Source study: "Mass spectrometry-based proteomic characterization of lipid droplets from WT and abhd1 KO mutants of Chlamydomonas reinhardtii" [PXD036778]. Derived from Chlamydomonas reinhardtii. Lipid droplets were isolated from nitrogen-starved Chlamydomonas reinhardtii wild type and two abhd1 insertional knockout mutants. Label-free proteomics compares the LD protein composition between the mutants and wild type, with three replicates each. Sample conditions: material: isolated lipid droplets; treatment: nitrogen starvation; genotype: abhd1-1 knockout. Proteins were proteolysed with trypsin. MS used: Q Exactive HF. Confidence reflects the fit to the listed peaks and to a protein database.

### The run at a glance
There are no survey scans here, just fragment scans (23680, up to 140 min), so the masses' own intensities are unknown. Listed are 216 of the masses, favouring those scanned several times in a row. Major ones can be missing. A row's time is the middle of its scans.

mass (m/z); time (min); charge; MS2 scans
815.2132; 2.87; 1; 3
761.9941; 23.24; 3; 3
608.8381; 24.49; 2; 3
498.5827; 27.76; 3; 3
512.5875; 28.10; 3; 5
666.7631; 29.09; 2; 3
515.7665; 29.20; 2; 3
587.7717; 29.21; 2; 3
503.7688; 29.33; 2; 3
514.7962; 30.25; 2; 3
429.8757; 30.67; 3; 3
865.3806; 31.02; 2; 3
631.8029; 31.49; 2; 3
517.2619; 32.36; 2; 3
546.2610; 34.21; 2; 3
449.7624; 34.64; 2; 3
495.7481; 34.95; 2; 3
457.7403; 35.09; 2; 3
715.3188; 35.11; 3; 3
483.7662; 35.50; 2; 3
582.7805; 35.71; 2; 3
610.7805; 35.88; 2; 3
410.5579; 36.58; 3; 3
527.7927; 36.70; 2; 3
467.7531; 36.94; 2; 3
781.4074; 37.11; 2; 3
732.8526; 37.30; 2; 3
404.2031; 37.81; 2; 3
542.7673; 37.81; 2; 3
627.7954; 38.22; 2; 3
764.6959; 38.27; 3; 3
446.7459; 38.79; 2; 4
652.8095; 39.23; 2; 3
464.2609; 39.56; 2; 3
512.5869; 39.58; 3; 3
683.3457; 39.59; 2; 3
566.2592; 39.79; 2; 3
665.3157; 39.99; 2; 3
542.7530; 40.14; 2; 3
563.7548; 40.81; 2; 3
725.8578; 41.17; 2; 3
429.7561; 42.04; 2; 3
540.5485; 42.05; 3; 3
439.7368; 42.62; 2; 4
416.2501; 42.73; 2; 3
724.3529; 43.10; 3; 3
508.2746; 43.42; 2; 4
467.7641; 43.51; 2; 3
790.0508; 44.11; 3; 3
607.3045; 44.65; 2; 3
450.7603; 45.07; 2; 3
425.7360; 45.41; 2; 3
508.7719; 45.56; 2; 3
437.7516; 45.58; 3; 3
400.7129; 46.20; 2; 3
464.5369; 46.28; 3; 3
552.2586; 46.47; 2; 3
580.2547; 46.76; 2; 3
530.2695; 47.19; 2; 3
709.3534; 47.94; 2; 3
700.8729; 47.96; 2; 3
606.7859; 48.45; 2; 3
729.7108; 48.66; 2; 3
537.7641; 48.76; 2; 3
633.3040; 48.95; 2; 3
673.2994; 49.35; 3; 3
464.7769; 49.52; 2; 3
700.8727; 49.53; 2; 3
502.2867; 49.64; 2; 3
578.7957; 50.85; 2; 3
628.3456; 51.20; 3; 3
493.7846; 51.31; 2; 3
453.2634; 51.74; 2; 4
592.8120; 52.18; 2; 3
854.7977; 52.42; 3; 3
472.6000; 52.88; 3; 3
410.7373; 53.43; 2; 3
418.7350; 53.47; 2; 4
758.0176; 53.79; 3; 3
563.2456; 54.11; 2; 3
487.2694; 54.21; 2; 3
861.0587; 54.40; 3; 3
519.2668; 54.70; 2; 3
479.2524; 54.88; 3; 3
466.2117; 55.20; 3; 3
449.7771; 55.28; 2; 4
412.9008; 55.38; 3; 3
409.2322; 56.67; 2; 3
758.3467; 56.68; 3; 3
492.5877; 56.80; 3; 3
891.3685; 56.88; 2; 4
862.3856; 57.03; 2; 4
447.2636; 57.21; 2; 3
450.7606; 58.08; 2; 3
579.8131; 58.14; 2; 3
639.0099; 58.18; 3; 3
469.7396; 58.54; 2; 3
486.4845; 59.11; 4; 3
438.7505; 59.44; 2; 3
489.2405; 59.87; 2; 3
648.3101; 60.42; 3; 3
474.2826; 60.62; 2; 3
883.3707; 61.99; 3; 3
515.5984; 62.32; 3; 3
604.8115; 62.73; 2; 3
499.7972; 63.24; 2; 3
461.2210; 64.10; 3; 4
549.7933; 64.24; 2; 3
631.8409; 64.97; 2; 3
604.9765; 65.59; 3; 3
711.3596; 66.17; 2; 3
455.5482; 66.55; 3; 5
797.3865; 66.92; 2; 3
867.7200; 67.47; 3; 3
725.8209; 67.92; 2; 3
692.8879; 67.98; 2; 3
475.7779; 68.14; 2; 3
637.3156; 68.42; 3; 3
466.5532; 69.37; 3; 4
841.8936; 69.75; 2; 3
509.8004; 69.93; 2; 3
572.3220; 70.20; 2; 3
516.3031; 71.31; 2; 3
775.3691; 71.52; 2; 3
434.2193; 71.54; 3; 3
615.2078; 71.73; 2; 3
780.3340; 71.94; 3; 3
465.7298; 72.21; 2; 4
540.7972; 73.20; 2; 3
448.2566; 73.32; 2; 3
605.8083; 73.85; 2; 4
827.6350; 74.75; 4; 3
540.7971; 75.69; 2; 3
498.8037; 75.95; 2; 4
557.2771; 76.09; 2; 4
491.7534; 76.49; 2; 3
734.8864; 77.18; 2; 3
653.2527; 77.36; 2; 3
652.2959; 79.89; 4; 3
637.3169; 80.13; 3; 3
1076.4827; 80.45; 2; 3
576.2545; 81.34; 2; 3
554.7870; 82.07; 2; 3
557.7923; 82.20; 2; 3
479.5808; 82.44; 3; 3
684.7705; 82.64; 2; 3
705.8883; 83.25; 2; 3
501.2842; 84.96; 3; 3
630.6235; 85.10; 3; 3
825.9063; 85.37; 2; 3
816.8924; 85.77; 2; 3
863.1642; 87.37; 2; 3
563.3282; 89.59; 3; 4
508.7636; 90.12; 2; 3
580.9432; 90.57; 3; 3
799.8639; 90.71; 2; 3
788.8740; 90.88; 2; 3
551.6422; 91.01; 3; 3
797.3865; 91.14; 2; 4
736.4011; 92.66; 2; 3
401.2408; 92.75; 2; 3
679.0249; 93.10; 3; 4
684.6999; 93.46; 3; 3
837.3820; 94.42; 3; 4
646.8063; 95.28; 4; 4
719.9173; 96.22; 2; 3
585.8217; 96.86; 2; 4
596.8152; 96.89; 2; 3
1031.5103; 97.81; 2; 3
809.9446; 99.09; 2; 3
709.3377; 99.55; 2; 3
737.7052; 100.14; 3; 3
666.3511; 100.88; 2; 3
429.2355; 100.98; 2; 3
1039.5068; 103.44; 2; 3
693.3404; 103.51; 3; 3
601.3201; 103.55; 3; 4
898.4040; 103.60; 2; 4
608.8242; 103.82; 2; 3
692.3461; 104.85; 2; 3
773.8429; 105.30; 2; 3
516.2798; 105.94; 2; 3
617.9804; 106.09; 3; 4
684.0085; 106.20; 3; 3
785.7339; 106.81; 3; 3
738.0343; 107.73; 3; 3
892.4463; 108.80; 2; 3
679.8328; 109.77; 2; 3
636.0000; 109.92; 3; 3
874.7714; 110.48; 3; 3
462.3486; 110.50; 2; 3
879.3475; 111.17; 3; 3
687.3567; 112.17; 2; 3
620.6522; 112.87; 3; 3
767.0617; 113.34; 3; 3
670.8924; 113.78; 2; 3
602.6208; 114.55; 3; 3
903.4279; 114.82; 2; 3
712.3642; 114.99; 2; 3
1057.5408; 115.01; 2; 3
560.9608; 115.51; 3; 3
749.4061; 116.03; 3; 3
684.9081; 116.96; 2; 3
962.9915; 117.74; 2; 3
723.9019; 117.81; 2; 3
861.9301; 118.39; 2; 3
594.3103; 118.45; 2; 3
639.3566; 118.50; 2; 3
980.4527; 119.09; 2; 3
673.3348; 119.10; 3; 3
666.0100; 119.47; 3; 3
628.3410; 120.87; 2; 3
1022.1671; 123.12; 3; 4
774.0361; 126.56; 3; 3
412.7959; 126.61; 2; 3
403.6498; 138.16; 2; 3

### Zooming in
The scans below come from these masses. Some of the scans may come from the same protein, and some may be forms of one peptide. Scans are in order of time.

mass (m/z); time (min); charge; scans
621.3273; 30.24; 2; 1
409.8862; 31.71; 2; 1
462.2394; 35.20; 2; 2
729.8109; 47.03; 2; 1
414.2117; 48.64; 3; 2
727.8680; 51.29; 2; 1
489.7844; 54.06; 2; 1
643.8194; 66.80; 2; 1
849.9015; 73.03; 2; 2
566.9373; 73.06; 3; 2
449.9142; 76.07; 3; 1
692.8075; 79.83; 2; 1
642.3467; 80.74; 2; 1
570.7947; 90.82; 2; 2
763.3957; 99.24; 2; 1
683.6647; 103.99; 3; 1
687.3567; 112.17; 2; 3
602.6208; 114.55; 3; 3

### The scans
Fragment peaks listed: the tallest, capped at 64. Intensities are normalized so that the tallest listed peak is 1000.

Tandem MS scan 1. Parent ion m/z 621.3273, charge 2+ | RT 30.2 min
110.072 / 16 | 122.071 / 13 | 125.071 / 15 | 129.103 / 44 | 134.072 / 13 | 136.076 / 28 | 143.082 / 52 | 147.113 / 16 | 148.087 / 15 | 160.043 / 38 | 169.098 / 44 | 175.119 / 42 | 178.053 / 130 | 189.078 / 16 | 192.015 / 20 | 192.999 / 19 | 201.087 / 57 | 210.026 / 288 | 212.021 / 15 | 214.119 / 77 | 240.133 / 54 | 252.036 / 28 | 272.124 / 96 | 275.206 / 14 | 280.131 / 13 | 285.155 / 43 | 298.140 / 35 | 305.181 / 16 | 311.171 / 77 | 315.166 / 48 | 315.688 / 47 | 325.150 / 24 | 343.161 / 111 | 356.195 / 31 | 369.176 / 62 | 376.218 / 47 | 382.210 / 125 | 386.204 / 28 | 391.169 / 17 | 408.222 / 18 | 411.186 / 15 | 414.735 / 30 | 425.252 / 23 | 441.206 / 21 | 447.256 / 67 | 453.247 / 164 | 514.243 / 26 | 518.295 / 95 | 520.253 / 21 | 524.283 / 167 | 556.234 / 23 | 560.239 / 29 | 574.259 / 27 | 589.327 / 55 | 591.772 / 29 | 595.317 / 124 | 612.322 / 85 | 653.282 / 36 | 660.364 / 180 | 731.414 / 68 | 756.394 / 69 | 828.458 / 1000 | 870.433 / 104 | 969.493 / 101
Best hit: AAAEAPAAAAAAASK, very strong, 99%
Matched peaks: y1 at 147.113, y3 at 305.181, y4 at 376.218, y5 at 447.256, y6 at 518.295, y7 at 589.327, y8 at 660.364, y9 at 731.414, y10 at 828.458, y10^2+ at 414.735, b2 at 143.082, b3 at 214.119, b4 at 343.161, y1-18 at 129.103, b2-18 at 125.071, b4-18 at 325.150, a4 at 315.166, p-18^2+ at 612.322, int(AP) at 169.098, int(AE) at 201.087, int(APA) at 240.133, int(AAE) at 272.124, int(EAP-18) at 280.131, int(AAAA) at 285.155, int(EAP) at 298.140, int(APAA) at 311.171, int(AEAP) at 369.176, int(PAAAA) at 382.210, int(PAAAAA) at 453.247

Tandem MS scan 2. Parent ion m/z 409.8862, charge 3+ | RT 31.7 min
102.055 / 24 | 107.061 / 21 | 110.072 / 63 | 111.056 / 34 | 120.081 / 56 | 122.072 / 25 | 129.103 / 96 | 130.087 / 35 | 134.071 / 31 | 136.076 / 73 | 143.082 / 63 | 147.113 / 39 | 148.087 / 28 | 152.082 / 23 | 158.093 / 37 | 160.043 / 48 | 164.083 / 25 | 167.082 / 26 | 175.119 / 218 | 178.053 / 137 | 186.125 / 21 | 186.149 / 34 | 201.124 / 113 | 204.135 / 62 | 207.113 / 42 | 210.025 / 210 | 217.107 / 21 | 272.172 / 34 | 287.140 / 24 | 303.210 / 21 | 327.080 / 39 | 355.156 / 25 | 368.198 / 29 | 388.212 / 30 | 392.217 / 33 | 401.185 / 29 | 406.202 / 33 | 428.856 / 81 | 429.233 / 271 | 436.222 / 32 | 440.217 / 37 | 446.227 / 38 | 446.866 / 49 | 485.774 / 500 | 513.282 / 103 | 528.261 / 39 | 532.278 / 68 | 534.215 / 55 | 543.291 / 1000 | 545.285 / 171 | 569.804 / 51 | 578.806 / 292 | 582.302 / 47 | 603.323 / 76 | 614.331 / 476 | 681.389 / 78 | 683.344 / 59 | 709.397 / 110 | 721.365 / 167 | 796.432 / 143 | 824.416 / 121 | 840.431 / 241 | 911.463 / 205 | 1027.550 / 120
Best hit: AADLSRPNLDR, very strong, 99%
Matched peaks: y1 at 175.119, y7^2+ at 429.233, y8^2+ at 485.774, y9^2+ at 543.291, y10^2+ at 578.806, b2 at 143.082, b6 at 614.331, y1-17 at 158.093, y7-17 at 840.431, y10-18^2+ at 569.804, b5-18 at 440.217, int(LS) at 201.124

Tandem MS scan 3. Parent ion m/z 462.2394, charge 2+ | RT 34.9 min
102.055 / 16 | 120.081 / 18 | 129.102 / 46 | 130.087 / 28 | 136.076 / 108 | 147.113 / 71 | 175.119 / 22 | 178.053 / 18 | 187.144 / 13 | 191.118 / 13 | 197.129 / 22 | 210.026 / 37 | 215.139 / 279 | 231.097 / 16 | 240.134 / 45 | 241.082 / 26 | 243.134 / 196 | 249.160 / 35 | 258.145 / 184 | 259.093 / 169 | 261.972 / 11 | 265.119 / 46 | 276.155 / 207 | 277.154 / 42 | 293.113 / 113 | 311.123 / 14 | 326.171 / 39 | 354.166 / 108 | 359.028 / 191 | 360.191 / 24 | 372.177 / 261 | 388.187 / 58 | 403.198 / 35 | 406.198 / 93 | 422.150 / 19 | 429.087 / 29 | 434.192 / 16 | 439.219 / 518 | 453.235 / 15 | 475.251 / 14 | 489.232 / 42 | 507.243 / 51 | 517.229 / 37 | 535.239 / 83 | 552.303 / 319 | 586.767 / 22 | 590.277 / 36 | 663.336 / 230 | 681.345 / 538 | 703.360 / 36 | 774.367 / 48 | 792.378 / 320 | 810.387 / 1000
Best hit: IEELYEK, very strong, 99%
Matched peaks: y1 at 147.113, y2 at 276.155, y3 at 439.219, y4 at 552.303, y5 at 681.345, y6 at 810.387, b2 at 243.134, b3 at 372.177, y1-18 at 129.102, y1-17 at 130.087, y2-18 at 258.145, y5-18 at 663.336, y6-18 at 792.378, b3-18 at 354.166, a2 at 215.139, p-18^2+ at 453.235, int(EE-28) at 231.097, int(EE-18) at 241.082, int(LY-28) at 249.160, int(EE) at 259.093, int(YE-28) at 265.119, int(LY) at 277.154, int(YE) at 293.113, int(ELY-18) at 388.187, int(ELY) at 406.198, int(EELY) at 535.239, immonium E at 102.055, immonium Y at 136.076

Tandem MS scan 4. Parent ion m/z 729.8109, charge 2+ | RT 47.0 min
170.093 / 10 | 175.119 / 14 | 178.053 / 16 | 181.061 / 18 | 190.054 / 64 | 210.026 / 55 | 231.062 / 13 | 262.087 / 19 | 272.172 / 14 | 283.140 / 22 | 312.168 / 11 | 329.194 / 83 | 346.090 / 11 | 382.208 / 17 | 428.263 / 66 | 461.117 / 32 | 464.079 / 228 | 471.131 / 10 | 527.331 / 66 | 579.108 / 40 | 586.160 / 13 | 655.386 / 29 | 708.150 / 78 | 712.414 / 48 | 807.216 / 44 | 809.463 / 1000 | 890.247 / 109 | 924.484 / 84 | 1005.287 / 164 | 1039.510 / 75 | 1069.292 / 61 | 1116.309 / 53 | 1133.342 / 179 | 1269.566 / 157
Best hit: (+42.01)-M(+15.99)DDDDPGQVVGPR, very strong, 99%
Matched peaks: y1 at 175.119, y2 at 272.172, y3 at 329.194, y4 at 428.263, y5 at 527.331, y6 at 655.386, y7 at 712.414, y8 at 809.463, y9 at 924.484, y10 at 1039.510, y12 at 1269.566, b1 at 190.054, y3-17 at 312.168, b5-64 at 586.160, int(DD) at 231.062, int(PGQ) at 283.140, int(DDD) at 346.090, int(PGQV) at 382.208, int(DDDD) at 461.117

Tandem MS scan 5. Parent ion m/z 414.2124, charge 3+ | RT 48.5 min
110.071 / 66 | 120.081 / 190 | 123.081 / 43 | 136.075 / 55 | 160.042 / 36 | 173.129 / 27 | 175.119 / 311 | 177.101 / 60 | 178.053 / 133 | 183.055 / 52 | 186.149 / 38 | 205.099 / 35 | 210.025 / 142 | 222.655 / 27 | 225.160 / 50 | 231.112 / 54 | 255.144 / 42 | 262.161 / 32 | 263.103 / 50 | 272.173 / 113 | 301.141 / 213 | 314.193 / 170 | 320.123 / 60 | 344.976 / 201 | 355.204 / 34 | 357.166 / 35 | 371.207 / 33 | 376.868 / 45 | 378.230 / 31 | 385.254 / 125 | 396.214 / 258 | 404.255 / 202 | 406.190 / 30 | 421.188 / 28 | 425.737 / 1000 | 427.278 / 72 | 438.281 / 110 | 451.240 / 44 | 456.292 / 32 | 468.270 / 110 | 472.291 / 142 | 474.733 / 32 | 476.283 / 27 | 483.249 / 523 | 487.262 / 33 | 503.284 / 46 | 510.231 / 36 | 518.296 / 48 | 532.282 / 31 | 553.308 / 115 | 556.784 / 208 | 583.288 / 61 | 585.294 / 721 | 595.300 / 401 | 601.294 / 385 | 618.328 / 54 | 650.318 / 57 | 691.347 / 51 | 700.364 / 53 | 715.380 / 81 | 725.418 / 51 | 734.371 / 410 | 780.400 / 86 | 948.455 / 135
Best hit: AGFDVRC(+47.98)IRR, strong, 90%
Matched peaks: y1 at 175.119, y3^2+ at 222.655, y4 at 595.300, y6^2+ at 425.737, y7^2+ at 483.249, y8^2+ at 556.784, y9^2+ at 585.294, y2-17 at 314.193, y3-17 at 427.278, y5-17 at 734.371, y7-17^2+ at 474.733, int(GF-28) at 177.101, int(GF) at 205.099, int(FD) at 263.103, int(GFD) at 320.123, int(RC(+47.98)I) at 421.188, immonium F at 120.081

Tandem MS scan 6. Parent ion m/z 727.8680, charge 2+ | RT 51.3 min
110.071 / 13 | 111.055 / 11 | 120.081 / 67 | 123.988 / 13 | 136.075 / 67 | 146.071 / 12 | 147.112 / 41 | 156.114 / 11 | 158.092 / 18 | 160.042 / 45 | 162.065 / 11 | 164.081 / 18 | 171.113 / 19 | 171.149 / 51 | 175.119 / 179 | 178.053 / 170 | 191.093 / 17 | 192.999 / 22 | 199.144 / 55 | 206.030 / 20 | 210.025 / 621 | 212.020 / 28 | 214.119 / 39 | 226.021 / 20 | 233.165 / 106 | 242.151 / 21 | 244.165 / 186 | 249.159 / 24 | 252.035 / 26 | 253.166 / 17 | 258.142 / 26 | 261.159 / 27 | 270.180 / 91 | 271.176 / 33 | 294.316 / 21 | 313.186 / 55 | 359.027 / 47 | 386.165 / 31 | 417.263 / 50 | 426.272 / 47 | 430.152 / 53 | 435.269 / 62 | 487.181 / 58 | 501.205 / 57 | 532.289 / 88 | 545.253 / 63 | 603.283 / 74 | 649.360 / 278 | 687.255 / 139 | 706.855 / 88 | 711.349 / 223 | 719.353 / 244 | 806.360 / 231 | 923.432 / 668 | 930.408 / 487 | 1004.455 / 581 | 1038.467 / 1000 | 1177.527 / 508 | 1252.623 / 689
Best hit: FLRDNC(+57.02)PTYLR, strong, 90%
Matched peaks: y1 at 175.119, y5 at 649.360, y7 at 923.432, y8 at 1038.467, b2 at 261.159, b3 at 417.263, b4 at 532.289, b6 at 806.360, b8 at 1004.455, y1-17 at 158.092, y2-17 at 271.176, y9-17 at 1177.527, a2 at 233.165, p-17^2+ at 719.353, immonium F at 120.081, immonium Y at 136.075

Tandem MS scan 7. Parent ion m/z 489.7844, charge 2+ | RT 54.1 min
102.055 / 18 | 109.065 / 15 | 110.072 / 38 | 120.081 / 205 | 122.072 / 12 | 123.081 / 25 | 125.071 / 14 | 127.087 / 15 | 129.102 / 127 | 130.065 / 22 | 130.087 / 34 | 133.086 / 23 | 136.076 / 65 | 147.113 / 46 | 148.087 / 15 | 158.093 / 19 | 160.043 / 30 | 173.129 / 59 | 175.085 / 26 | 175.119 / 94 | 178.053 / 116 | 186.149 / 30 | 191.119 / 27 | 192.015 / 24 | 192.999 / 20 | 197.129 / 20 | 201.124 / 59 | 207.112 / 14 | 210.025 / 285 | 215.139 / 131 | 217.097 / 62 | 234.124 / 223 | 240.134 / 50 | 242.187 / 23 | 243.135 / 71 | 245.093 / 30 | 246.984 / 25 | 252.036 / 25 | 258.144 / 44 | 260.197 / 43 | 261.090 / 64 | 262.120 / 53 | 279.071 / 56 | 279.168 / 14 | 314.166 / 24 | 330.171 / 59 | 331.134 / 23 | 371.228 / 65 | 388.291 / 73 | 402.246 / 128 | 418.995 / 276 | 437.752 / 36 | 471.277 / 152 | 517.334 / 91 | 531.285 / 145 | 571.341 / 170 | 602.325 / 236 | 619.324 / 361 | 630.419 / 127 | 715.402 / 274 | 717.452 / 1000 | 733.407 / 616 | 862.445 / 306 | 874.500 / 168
Best hit: NFSLEKLK, very strong, 99%
Matched peaks: y1 at 147.113, y2 at 260.197, y3 at 388.291, y4 at 517.334, y5 at 630.419, y6 at 717.452, b2 at 262.120, y1-18 at 129.102, y1-17 at 130.087, y2-18 at 242.187, b2-17 at 245.093, a2 at 234.124, int(LEK) at 371.228, immonium E at 102.055, immonium F at 120.081

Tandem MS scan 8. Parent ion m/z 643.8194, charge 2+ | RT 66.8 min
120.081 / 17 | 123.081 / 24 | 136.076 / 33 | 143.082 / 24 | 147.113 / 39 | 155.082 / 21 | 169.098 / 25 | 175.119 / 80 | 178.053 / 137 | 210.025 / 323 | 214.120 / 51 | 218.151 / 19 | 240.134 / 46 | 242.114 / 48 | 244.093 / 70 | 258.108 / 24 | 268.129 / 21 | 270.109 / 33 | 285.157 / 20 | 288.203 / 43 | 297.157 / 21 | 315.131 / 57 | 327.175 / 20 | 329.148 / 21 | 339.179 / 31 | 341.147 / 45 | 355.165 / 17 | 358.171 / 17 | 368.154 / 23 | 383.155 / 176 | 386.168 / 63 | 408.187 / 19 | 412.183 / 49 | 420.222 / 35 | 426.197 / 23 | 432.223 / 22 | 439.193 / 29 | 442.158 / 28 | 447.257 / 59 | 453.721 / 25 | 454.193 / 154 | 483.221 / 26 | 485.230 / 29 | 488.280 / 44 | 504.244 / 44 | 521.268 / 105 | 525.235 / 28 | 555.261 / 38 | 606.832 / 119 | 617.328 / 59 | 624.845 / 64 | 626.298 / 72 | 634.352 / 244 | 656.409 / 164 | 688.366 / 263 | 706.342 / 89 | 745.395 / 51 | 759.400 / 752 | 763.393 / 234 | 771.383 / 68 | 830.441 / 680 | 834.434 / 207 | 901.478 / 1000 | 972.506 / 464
Best hit: GADAAAAAAEAELR, very strong, 99%
Matched peaks: y1 at 175.119, y2 at 288.203, y4 at 488.280, y5 at 617.328, y6 at 688.366, y7 at 759.400, y8 at 830.441, y9 at 901.478, y10 at 972.506, b3 at 244.093, b4 at 315.131, b5 at 386.168, b5-18 at 368.154, b6-18 at 439.193, a5 at 358.171, int(AA) at 143.082, int(AAA) at 214.120, int(ADA) at 258.108, int(AAAA) at 285.157, int(ADAA) at 329.148

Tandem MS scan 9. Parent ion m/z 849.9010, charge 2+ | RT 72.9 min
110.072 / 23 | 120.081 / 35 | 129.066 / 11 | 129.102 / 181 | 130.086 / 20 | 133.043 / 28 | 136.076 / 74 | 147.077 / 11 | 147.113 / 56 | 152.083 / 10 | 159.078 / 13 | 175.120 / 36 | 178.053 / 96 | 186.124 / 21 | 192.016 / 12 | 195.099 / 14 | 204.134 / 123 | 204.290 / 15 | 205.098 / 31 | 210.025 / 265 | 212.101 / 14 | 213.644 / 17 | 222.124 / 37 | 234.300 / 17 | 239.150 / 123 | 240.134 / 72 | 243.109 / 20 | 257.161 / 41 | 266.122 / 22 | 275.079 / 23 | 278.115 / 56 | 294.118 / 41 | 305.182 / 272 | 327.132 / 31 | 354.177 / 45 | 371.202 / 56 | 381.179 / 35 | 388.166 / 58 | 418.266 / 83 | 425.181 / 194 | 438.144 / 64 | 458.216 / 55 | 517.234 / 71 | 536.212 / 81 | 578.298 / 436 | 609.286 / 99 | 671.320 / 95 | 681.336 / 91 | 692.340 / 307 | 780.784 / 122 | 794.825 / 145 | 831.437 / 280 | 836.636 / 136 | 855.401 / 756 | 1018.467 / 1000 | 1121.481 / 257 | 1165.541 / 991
Best hit: KQNYFYYNC(+57.02)LTGK, very strong, 99%
Matched peaks: y1 at 147.113, y2 at 204.134, y3 at 305.182, y4 at 418.266, y5 at 578.298, y6 at 692.340, y7 at 855.401, y8 at 1018.467, y9 at 1165.541, b2 at 257.161, b3 at 371.202, b5 at 681.336, y1-18 at 129.102, y1-17 at 130.086, y2-18 at 186.124, b2-18 at 239.150, b2-17 at 240.134, b3-17 at 354.177, int(TG) at 159.078, int(QN) at 243.109, int(NC(+57.02)) at 275.079, int(NY) at 278.115, int(YY) at 327.132, int(NC(+57.02)L) at 388.166, int(NYF) at 425.181, int(YNC(+57.02)) at 438.144, immonium F at 120.081, immonium C(cam) at 133.043, immonium Y at 136.076

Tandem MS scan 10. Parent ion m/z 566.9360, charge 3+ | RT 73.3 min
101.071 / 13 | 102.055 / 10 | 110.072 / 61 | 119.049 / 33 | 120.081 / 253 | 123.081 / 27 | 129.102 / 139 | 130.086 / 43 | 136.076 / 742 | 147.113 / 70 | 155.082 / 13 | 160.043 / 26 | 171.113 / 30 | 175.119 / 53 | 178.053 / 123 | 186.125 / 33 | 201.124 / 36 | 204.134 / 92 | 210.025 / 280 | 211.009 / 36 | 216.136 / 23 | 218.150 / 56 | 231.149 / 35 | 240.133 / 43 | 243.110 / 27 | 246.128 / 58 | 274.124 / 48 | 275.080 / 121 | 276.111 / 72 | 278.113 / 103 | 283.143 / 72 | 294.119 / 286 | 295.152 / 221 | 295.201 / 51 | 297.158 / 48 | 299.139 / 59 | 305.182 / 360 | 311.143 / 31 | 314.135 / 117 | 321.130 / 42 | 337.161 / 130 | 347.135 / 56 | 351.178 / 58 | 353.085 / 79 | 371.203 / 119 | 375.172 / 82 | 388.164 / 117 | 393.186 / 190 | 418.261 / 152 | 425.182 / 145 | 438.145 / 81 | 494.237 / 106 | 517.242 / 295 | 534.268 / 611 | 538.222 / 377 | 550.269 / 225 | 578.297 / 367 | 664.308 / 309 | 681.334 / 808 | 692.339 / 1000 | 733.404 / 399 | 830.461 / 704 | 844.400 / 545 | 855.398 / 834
Same neutral mass as scan 9, at another charge and at about the same time. Recurring here: that scan's b5, y1, y2, y3, y4, y5, y6 and y7.
Best hit: KQNYFYYNC(+57.02)LTGK, very strong, 99%
Matched peaks: y1 at 147.113, y2 at 204.134, y3 at 305.182, y4 at 418.261, y5 at 578.297, y6 at 692.339, y7 at 855.398, b3 at 371.203, b4 at 534.268, b5 at 681.334, b6 at 844.400, y1-18 at 129.102, y1-17 at 130.086, y2-18 at 186.125, y4-17^2+ at 201.124, b2-17 at 240.133, b2-18^2+ at 120.081, b4-17 at 517.242, b5-17 at 664.308, int(QN) at 243.110, int(C(+57.02)L-28) at 246.128, int(C(+57.02)L) at 274.124, int(NC(+57.02)) at 275.080, int(NY) at 278.113, int(C(+57.02)LT) at 375.172, int(NC(+57.02)L) at 388.164, int(NYF) at 425.182, int(YNC(+57.02)) at 438.145, immonium Q at 101.071, immonium Y at 136.076

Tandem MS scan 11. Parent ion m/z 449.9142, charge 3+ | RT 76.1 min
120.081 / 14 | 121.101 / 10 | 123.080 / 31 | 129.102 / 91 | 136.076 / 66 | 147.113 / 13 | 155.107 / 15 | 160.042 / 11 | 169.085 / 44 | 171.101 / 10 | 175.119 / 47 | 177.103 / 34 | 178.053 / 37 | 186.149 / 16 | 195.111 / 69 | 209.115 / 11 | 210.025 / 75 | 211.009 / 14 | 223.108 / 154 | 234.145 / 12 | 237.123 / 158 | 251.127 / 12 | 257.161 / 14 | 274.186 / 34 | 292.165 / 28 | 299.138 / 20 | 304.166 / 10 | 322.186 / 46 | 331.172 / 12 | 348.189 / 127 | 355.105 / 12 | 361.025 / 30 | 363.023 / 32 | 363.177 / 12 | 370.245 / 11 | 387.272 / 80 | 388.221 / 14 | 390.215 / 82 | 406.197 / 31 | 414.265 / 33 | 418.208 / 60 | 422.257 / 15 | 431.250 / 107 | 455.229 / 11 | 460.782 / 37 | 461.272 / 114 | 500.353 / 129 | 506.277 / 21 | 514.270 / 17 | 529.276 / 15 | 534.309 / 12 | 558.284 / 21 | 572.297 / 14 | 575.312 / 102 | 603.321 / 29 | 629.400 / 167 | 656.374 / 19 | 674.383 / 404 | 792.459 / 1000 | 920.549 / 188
Best hit: TYYKYELLVR, very strong, 99%
Matched peaks: y1 at 175.119, y2 at 274.186, y3 at 387.272, y4 at 500.353, y5 at 629.400, y6 at 792.459, y7 at 920.549, y7^2+ at 460.782, y2-17 at 257.161, y3-17 at 370.245, y6-17^2+ at 388.221, a2 at 237.123, int(YK) at 292.165, int(YEL) at 406.197, int(YYK) at 455.229, immonium Y at 136.076

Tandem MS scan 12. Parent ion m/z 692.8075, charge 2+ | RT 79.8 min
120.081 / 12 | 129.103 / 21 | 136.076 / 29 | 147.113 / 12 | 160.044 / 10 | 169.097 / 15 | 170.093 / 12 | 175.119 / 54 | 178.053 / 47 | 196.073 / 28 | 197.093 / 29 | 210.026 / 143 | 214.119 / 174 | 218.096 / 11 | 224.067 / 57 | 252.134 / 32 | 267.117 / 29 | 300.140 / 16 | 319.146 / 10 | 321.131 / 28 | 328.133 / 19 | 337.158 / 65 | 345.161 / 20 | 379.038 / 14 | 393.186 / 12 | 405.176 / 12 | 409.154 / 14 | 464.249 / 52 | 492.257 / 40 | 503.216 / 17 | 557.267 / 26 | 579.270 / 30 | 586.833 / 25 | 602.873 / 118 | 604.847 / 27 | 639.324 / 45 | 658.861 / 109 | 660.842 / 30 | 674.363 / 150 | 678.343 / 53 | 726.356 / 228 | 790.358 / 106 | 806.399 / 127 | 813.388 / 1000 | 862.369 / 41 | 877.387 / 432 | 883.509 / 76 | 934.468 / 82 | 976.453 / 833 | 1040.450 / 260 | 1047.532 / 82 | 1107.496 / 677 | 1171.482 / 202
Best hit: VNMYSSFYM(+15.99)AR, very strong, 99%
Matched peaks: y1 at 175.119, y3 at 393.186, y6 at 790.358, y7 at 877.387, y8 at 1040.450, y9 at 1171.482, b2 at 214.119, b3 at 345.161, y4-64 at 492.257, y5-64 at 639.324, y6-64 at 726.356, y7-64 at 813.388, y8-64 at 976.453, y9-64 at 1107.496, b2-17 at 197.093, b3-17 at 328.133, int(NMY) at 409.154, immonium F at 120.081, immonium Y at 136.076

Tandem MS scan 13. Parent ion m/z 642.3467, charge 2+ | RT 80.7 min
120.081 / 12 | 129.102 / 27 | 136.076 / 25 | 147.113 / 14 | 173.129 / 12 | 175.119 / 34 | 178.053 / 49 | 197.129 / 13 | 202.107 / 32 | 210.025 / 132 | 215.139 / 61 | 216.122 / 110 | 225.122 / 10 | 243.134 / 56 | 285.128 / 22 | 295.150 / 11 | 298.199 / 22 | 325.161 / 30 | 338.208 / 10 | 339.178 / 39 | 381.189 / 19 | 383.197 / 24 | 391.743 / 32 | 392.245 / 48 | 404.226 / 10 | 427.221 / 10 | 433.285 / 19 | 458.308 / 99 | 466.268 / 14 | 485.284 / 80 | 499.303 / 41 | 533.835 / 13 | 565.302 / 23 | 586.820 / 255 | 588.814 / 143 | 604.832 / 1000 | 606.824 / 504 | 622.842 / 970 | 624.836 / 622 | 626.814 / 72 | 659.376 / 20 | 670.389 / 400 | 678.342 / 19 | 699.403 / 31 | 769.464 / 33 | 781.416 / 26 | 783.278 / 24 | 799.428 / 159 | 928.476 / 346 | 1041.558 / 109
Best hit: ELIEEPDAVIR, very strong, 99%
Matched peaks: y1 at 175.119, y4 at 458.308, y6 at 670.389, y7 at 799.428, y8 at 928.476, y9 at 1041.558, b2 at 243.134, y7-18 at 781.416, b2-18 at 225.122, b3-18 at 338.208, a2 at 215.139

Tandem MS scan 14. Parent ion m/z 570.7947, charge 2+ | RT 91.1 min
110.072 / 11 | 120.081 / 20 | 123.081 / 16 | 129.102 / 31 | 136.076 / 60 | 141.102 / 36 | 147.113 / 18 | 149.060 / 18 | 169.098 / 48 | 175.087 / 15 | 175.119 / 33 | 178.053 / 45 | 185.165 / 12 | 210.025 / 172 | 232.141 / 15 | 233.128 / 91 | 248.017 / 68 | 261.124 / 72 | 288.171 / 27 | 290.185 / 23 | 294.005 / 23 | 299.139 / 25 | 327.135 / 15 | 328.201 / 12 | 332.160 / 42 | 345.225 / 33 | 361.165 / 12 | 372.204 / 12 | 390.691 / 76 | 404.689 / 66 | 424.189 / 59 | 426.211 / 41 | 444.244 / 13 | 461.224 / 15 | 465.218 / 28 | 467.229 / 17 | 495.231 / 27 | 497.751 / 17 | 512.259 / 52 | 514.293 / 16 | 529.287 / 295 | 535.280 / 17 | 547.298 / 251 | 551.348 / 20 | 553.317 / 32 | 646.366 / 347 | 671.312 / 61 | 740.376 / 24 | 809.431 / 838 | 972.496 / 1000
Best hit: APYYVW(+15.99)IGR, strong, 90%
Matched peaks: y1 at 175.119, y2 at 232.141, y3 at 345.225, y4 at 547.298, y5 at 646.366, y6 at 809.431, y7 at 972.496, y8^2+ at 535.280, b2 at 169.098, b3 at 332.160, b4 at 495.231, y3-17 at 328.201, y4-18 at 529.287, a2 at 141.102, a4 at 467.229, int(PY-28) at 233.128, int(PY) at 261.124, int(YY-28) at 299.139, int(YY) at 327.135, int(PYY) at 424.189, immonium Y at 136.076

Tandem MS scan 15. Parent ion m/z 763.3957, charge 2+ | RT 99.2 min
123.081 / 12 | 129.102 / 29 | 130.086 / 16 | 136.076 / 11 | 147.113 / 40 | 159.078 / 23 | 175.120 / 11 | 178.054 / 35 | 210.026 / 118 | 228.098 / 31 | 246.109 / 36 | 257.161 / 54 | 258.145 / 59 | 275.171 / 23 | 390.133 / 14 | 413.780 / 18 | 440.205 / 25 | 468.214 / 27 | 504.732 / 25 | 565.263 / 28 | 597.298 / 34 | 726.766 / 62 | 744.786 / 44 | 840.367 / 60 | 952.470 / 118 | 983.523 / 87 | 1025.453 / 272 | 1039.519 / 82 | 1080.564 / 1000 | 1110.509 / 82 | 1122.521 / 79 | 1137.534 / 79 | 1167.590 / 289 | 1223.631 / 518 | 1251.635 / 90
Best hit: SASLSPPYAELIQK with a sodium ion in place of a proton (+21.982 Da) (unlocalised), strong, 90%
Matched peaks: y1 at 147.113, y2 at 275.171, y8 at 983.523, y9 at 1080.564, y10 at 1167.590, b2 at 159.078, b3 at 246.109, b10 at 1025.453, b12 at 1251.635, y1-18 at 129.102, y1-17 at 130.086, y2-18 at 257.161, y2-17 at 258.145, b3-18 at 228.098, a12 at 1223.631, immonium Y at 136.076

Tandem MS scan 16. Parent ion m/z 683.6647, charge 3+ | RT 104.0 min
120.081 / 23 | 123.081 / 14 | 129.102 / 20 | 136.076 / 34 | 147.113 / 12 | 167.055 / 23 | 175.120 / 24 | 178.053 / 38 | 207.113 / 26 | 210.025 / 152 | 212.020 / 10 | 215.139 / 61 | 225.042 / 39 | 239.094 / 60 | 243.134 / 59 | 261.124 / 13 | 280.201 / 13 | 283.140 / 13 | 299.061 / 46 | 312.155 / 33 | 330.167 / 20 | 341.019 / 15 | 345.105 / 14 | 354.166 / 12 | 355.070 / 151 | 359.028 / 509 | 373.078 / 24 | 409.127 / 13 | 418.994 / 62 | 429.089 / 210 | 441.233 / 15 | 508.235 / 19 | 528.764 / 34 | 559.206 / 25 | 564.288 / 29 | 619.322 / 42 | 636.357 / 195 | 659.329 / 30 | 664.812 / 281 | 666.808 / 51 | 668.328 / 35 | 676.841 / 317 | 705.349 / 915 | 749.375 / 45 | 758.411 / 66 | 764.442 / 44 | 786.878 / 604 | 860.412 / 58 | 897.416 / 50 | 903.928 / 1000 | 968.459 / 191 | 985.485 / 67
Best hit: LESFYGPQAAAYDAFRSR, very strong, 99%
Matched peaks: y1 at 175.120, y5 at 636.357, y8 at 985.485, y9^2+ at 528.764, y10^2+ at 564.288, y12^2+ at 676.841, y13^2+ at 705.349, y14^2+ at 786.878, y15^2+ at 860.412, y16^2+ at 903.928, y17^2+ at 968.459, b2 at 243.134, b3 at 330.167, y5-17 at 619.322, y7-17 at 897.416, y12-17^2+ at 668.328, b3-18 at 312.155, a2 at 215.139, int(GPQ) at 283.140, immonium F at 120.081, immonium Y at 136.076

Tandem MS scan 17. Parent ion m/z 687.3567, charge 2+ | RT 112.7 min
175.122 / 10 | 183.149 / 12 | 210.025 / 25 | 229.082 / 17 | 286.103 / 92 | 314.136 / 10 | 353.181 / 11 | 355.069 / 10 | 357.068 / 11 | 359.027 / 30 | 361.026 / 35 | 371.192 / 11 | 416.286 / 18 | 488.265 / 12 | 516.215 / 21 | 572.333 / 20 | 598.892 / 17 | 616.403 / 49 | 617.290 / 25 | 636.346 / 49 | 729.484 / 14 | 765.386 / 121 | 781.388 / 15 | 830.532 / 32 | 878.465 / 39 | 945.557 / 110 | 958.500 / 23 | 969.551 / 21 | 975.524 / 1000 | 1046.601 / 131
Best hit: (+42.01)-ADGIPIENYIAR, strong, 85%
Matched peaks: y1 at 175.122, y5 at 636.346, y6 at 765.386, y7 at 878.465, y8 at 975.524, y8^2+ at 488.265, b2 at 229.082, b3 at 286.103, y8-17 at 958.500, int(PIENY) at 617.290

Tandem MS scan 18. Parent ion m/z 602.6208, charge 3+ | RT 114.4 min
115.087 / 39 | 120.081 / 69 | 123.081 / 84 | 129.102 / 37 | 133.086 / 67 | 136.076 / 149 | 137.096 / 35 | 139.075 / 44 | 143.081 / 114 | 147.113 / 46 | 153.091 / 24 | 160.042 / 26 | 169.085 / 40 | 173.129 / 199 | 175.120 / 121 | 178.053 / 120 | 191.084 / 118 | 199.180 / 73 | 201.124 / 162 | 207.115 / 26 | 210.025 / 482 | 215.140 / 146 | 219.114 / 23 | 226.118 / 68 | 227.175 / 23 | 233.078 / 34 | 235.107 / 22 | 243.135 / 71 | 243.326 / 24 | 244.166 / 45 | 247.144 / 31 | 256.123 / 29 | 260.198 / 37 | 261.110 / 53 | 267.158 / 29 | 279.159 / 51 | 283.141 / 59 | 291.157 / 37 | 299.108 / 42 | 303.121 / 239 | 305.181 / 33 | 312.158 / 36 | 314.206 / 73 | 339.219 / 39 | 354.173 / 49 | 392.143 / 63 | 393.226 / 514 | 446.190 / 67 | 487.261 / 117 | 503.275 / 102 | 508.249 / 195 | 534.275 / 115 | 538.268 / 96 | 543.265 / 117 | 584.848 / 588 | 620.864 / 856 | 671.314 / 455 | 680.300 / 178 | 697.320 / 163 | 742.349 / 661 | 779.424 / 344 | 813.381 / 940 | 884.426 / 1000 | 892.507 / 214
Compared with scan 16, the neutral mass is about 243.13 Da lighter. Recurring here: that scan's b2 and y1. Shifted by that mass: scan 16's y5 to 393.226 (y3 here), y8 to 742.349 (y6 here).
Best hit: LESFYGPQAAAYDAFR, very strong, 99%
Matched peaks: y1 at 175.120, y3 at 393.226, y4 at 508.249, y5 at 671.314, y6 at 742.349, y7 at 813.381, y8 at 884.426, b2 at 243.135, b6 at 697.320, b3-18 at 312.158, a2 at 215.140, int(AA-28) at 115.087, int(AA) at 143.081, int(AF) at 219.114, int(PQ) at 226.118, int(SF) at 235.107, int(GPQ) at 283.141, immonium F at 120.081, immonium Y at 136.076

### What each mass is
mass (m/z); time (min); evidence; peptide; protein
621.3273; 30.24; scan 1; AAAEAPAAAAAAASK; Cytochrome c peroxidase, mitochondrial (A0A2K3DF40)
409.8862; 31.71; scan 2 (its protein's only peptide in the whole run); AADLSRPNLDR; Uncharacterized protein (A8IDF2) (rests on one peptide)
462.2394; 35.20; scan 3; IEELYEK; BTA1
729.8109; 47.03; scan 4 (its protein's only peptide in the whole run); (+42.01)-M(+15.99)DDDDPGQVVGPR; protein-S-isoprenylcysteine alpha-carbonyl methylesterase (A0A2K3E3I2) (rests on one peptide)
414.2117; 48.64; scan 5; AGFDVRC(+47.98)IRR; BTA1
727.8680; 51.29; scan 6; FLRDNC(+57.02)PTYLR; BTA1
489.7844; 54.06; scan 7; NFSLEKLK; BTA1
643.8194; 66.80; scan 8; GADAAAAAAEAELR; Uncharacterized protein (A0A2K3DB00)
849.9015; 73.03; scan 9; KQNYFYYNC(+57.02)LTGK; BTA1
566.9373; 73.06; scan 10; KQNYFYYNC(+57.02)LTGK; BTA1
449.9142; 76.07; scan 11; TYYKYELLVR; PSBP
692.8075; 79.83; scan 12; VNMYSSFYM(+15.99)AR; BTA1
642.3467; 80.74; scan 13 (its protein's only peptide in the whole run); ELIEEPDAVIR; Uncharacterized protein (A0A2K3E6D4) (rests on one peptide)
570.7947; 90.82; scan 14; APYYVW(+15.99)IGR; BTA1
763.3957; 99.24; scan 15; SASLSPPYAELIQK plus a sodium ion in place of a proton (+21.982 Da), site not determined; BTA1
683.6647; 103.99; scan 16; LESFYGPQAAAYDAFRSR; BTA1
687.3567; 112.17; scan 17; (+42.01)-ADGIPIENYIAR; BTA1
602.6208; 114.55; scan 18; LESFYGPQAAAYDAFR; BTA1

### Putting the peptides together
- Scans 3, 5, 6, 7, 9, 10, 12, 14, 15, 16, 17 and 18: 11 peptides of Betaine lipid synthase (BTA1, Q6DN05). These scans cover residues 16-23, 51-68, 261-269, 377-383, 500-511, 524-547, 616-639 and 648-658 of its 666 residues.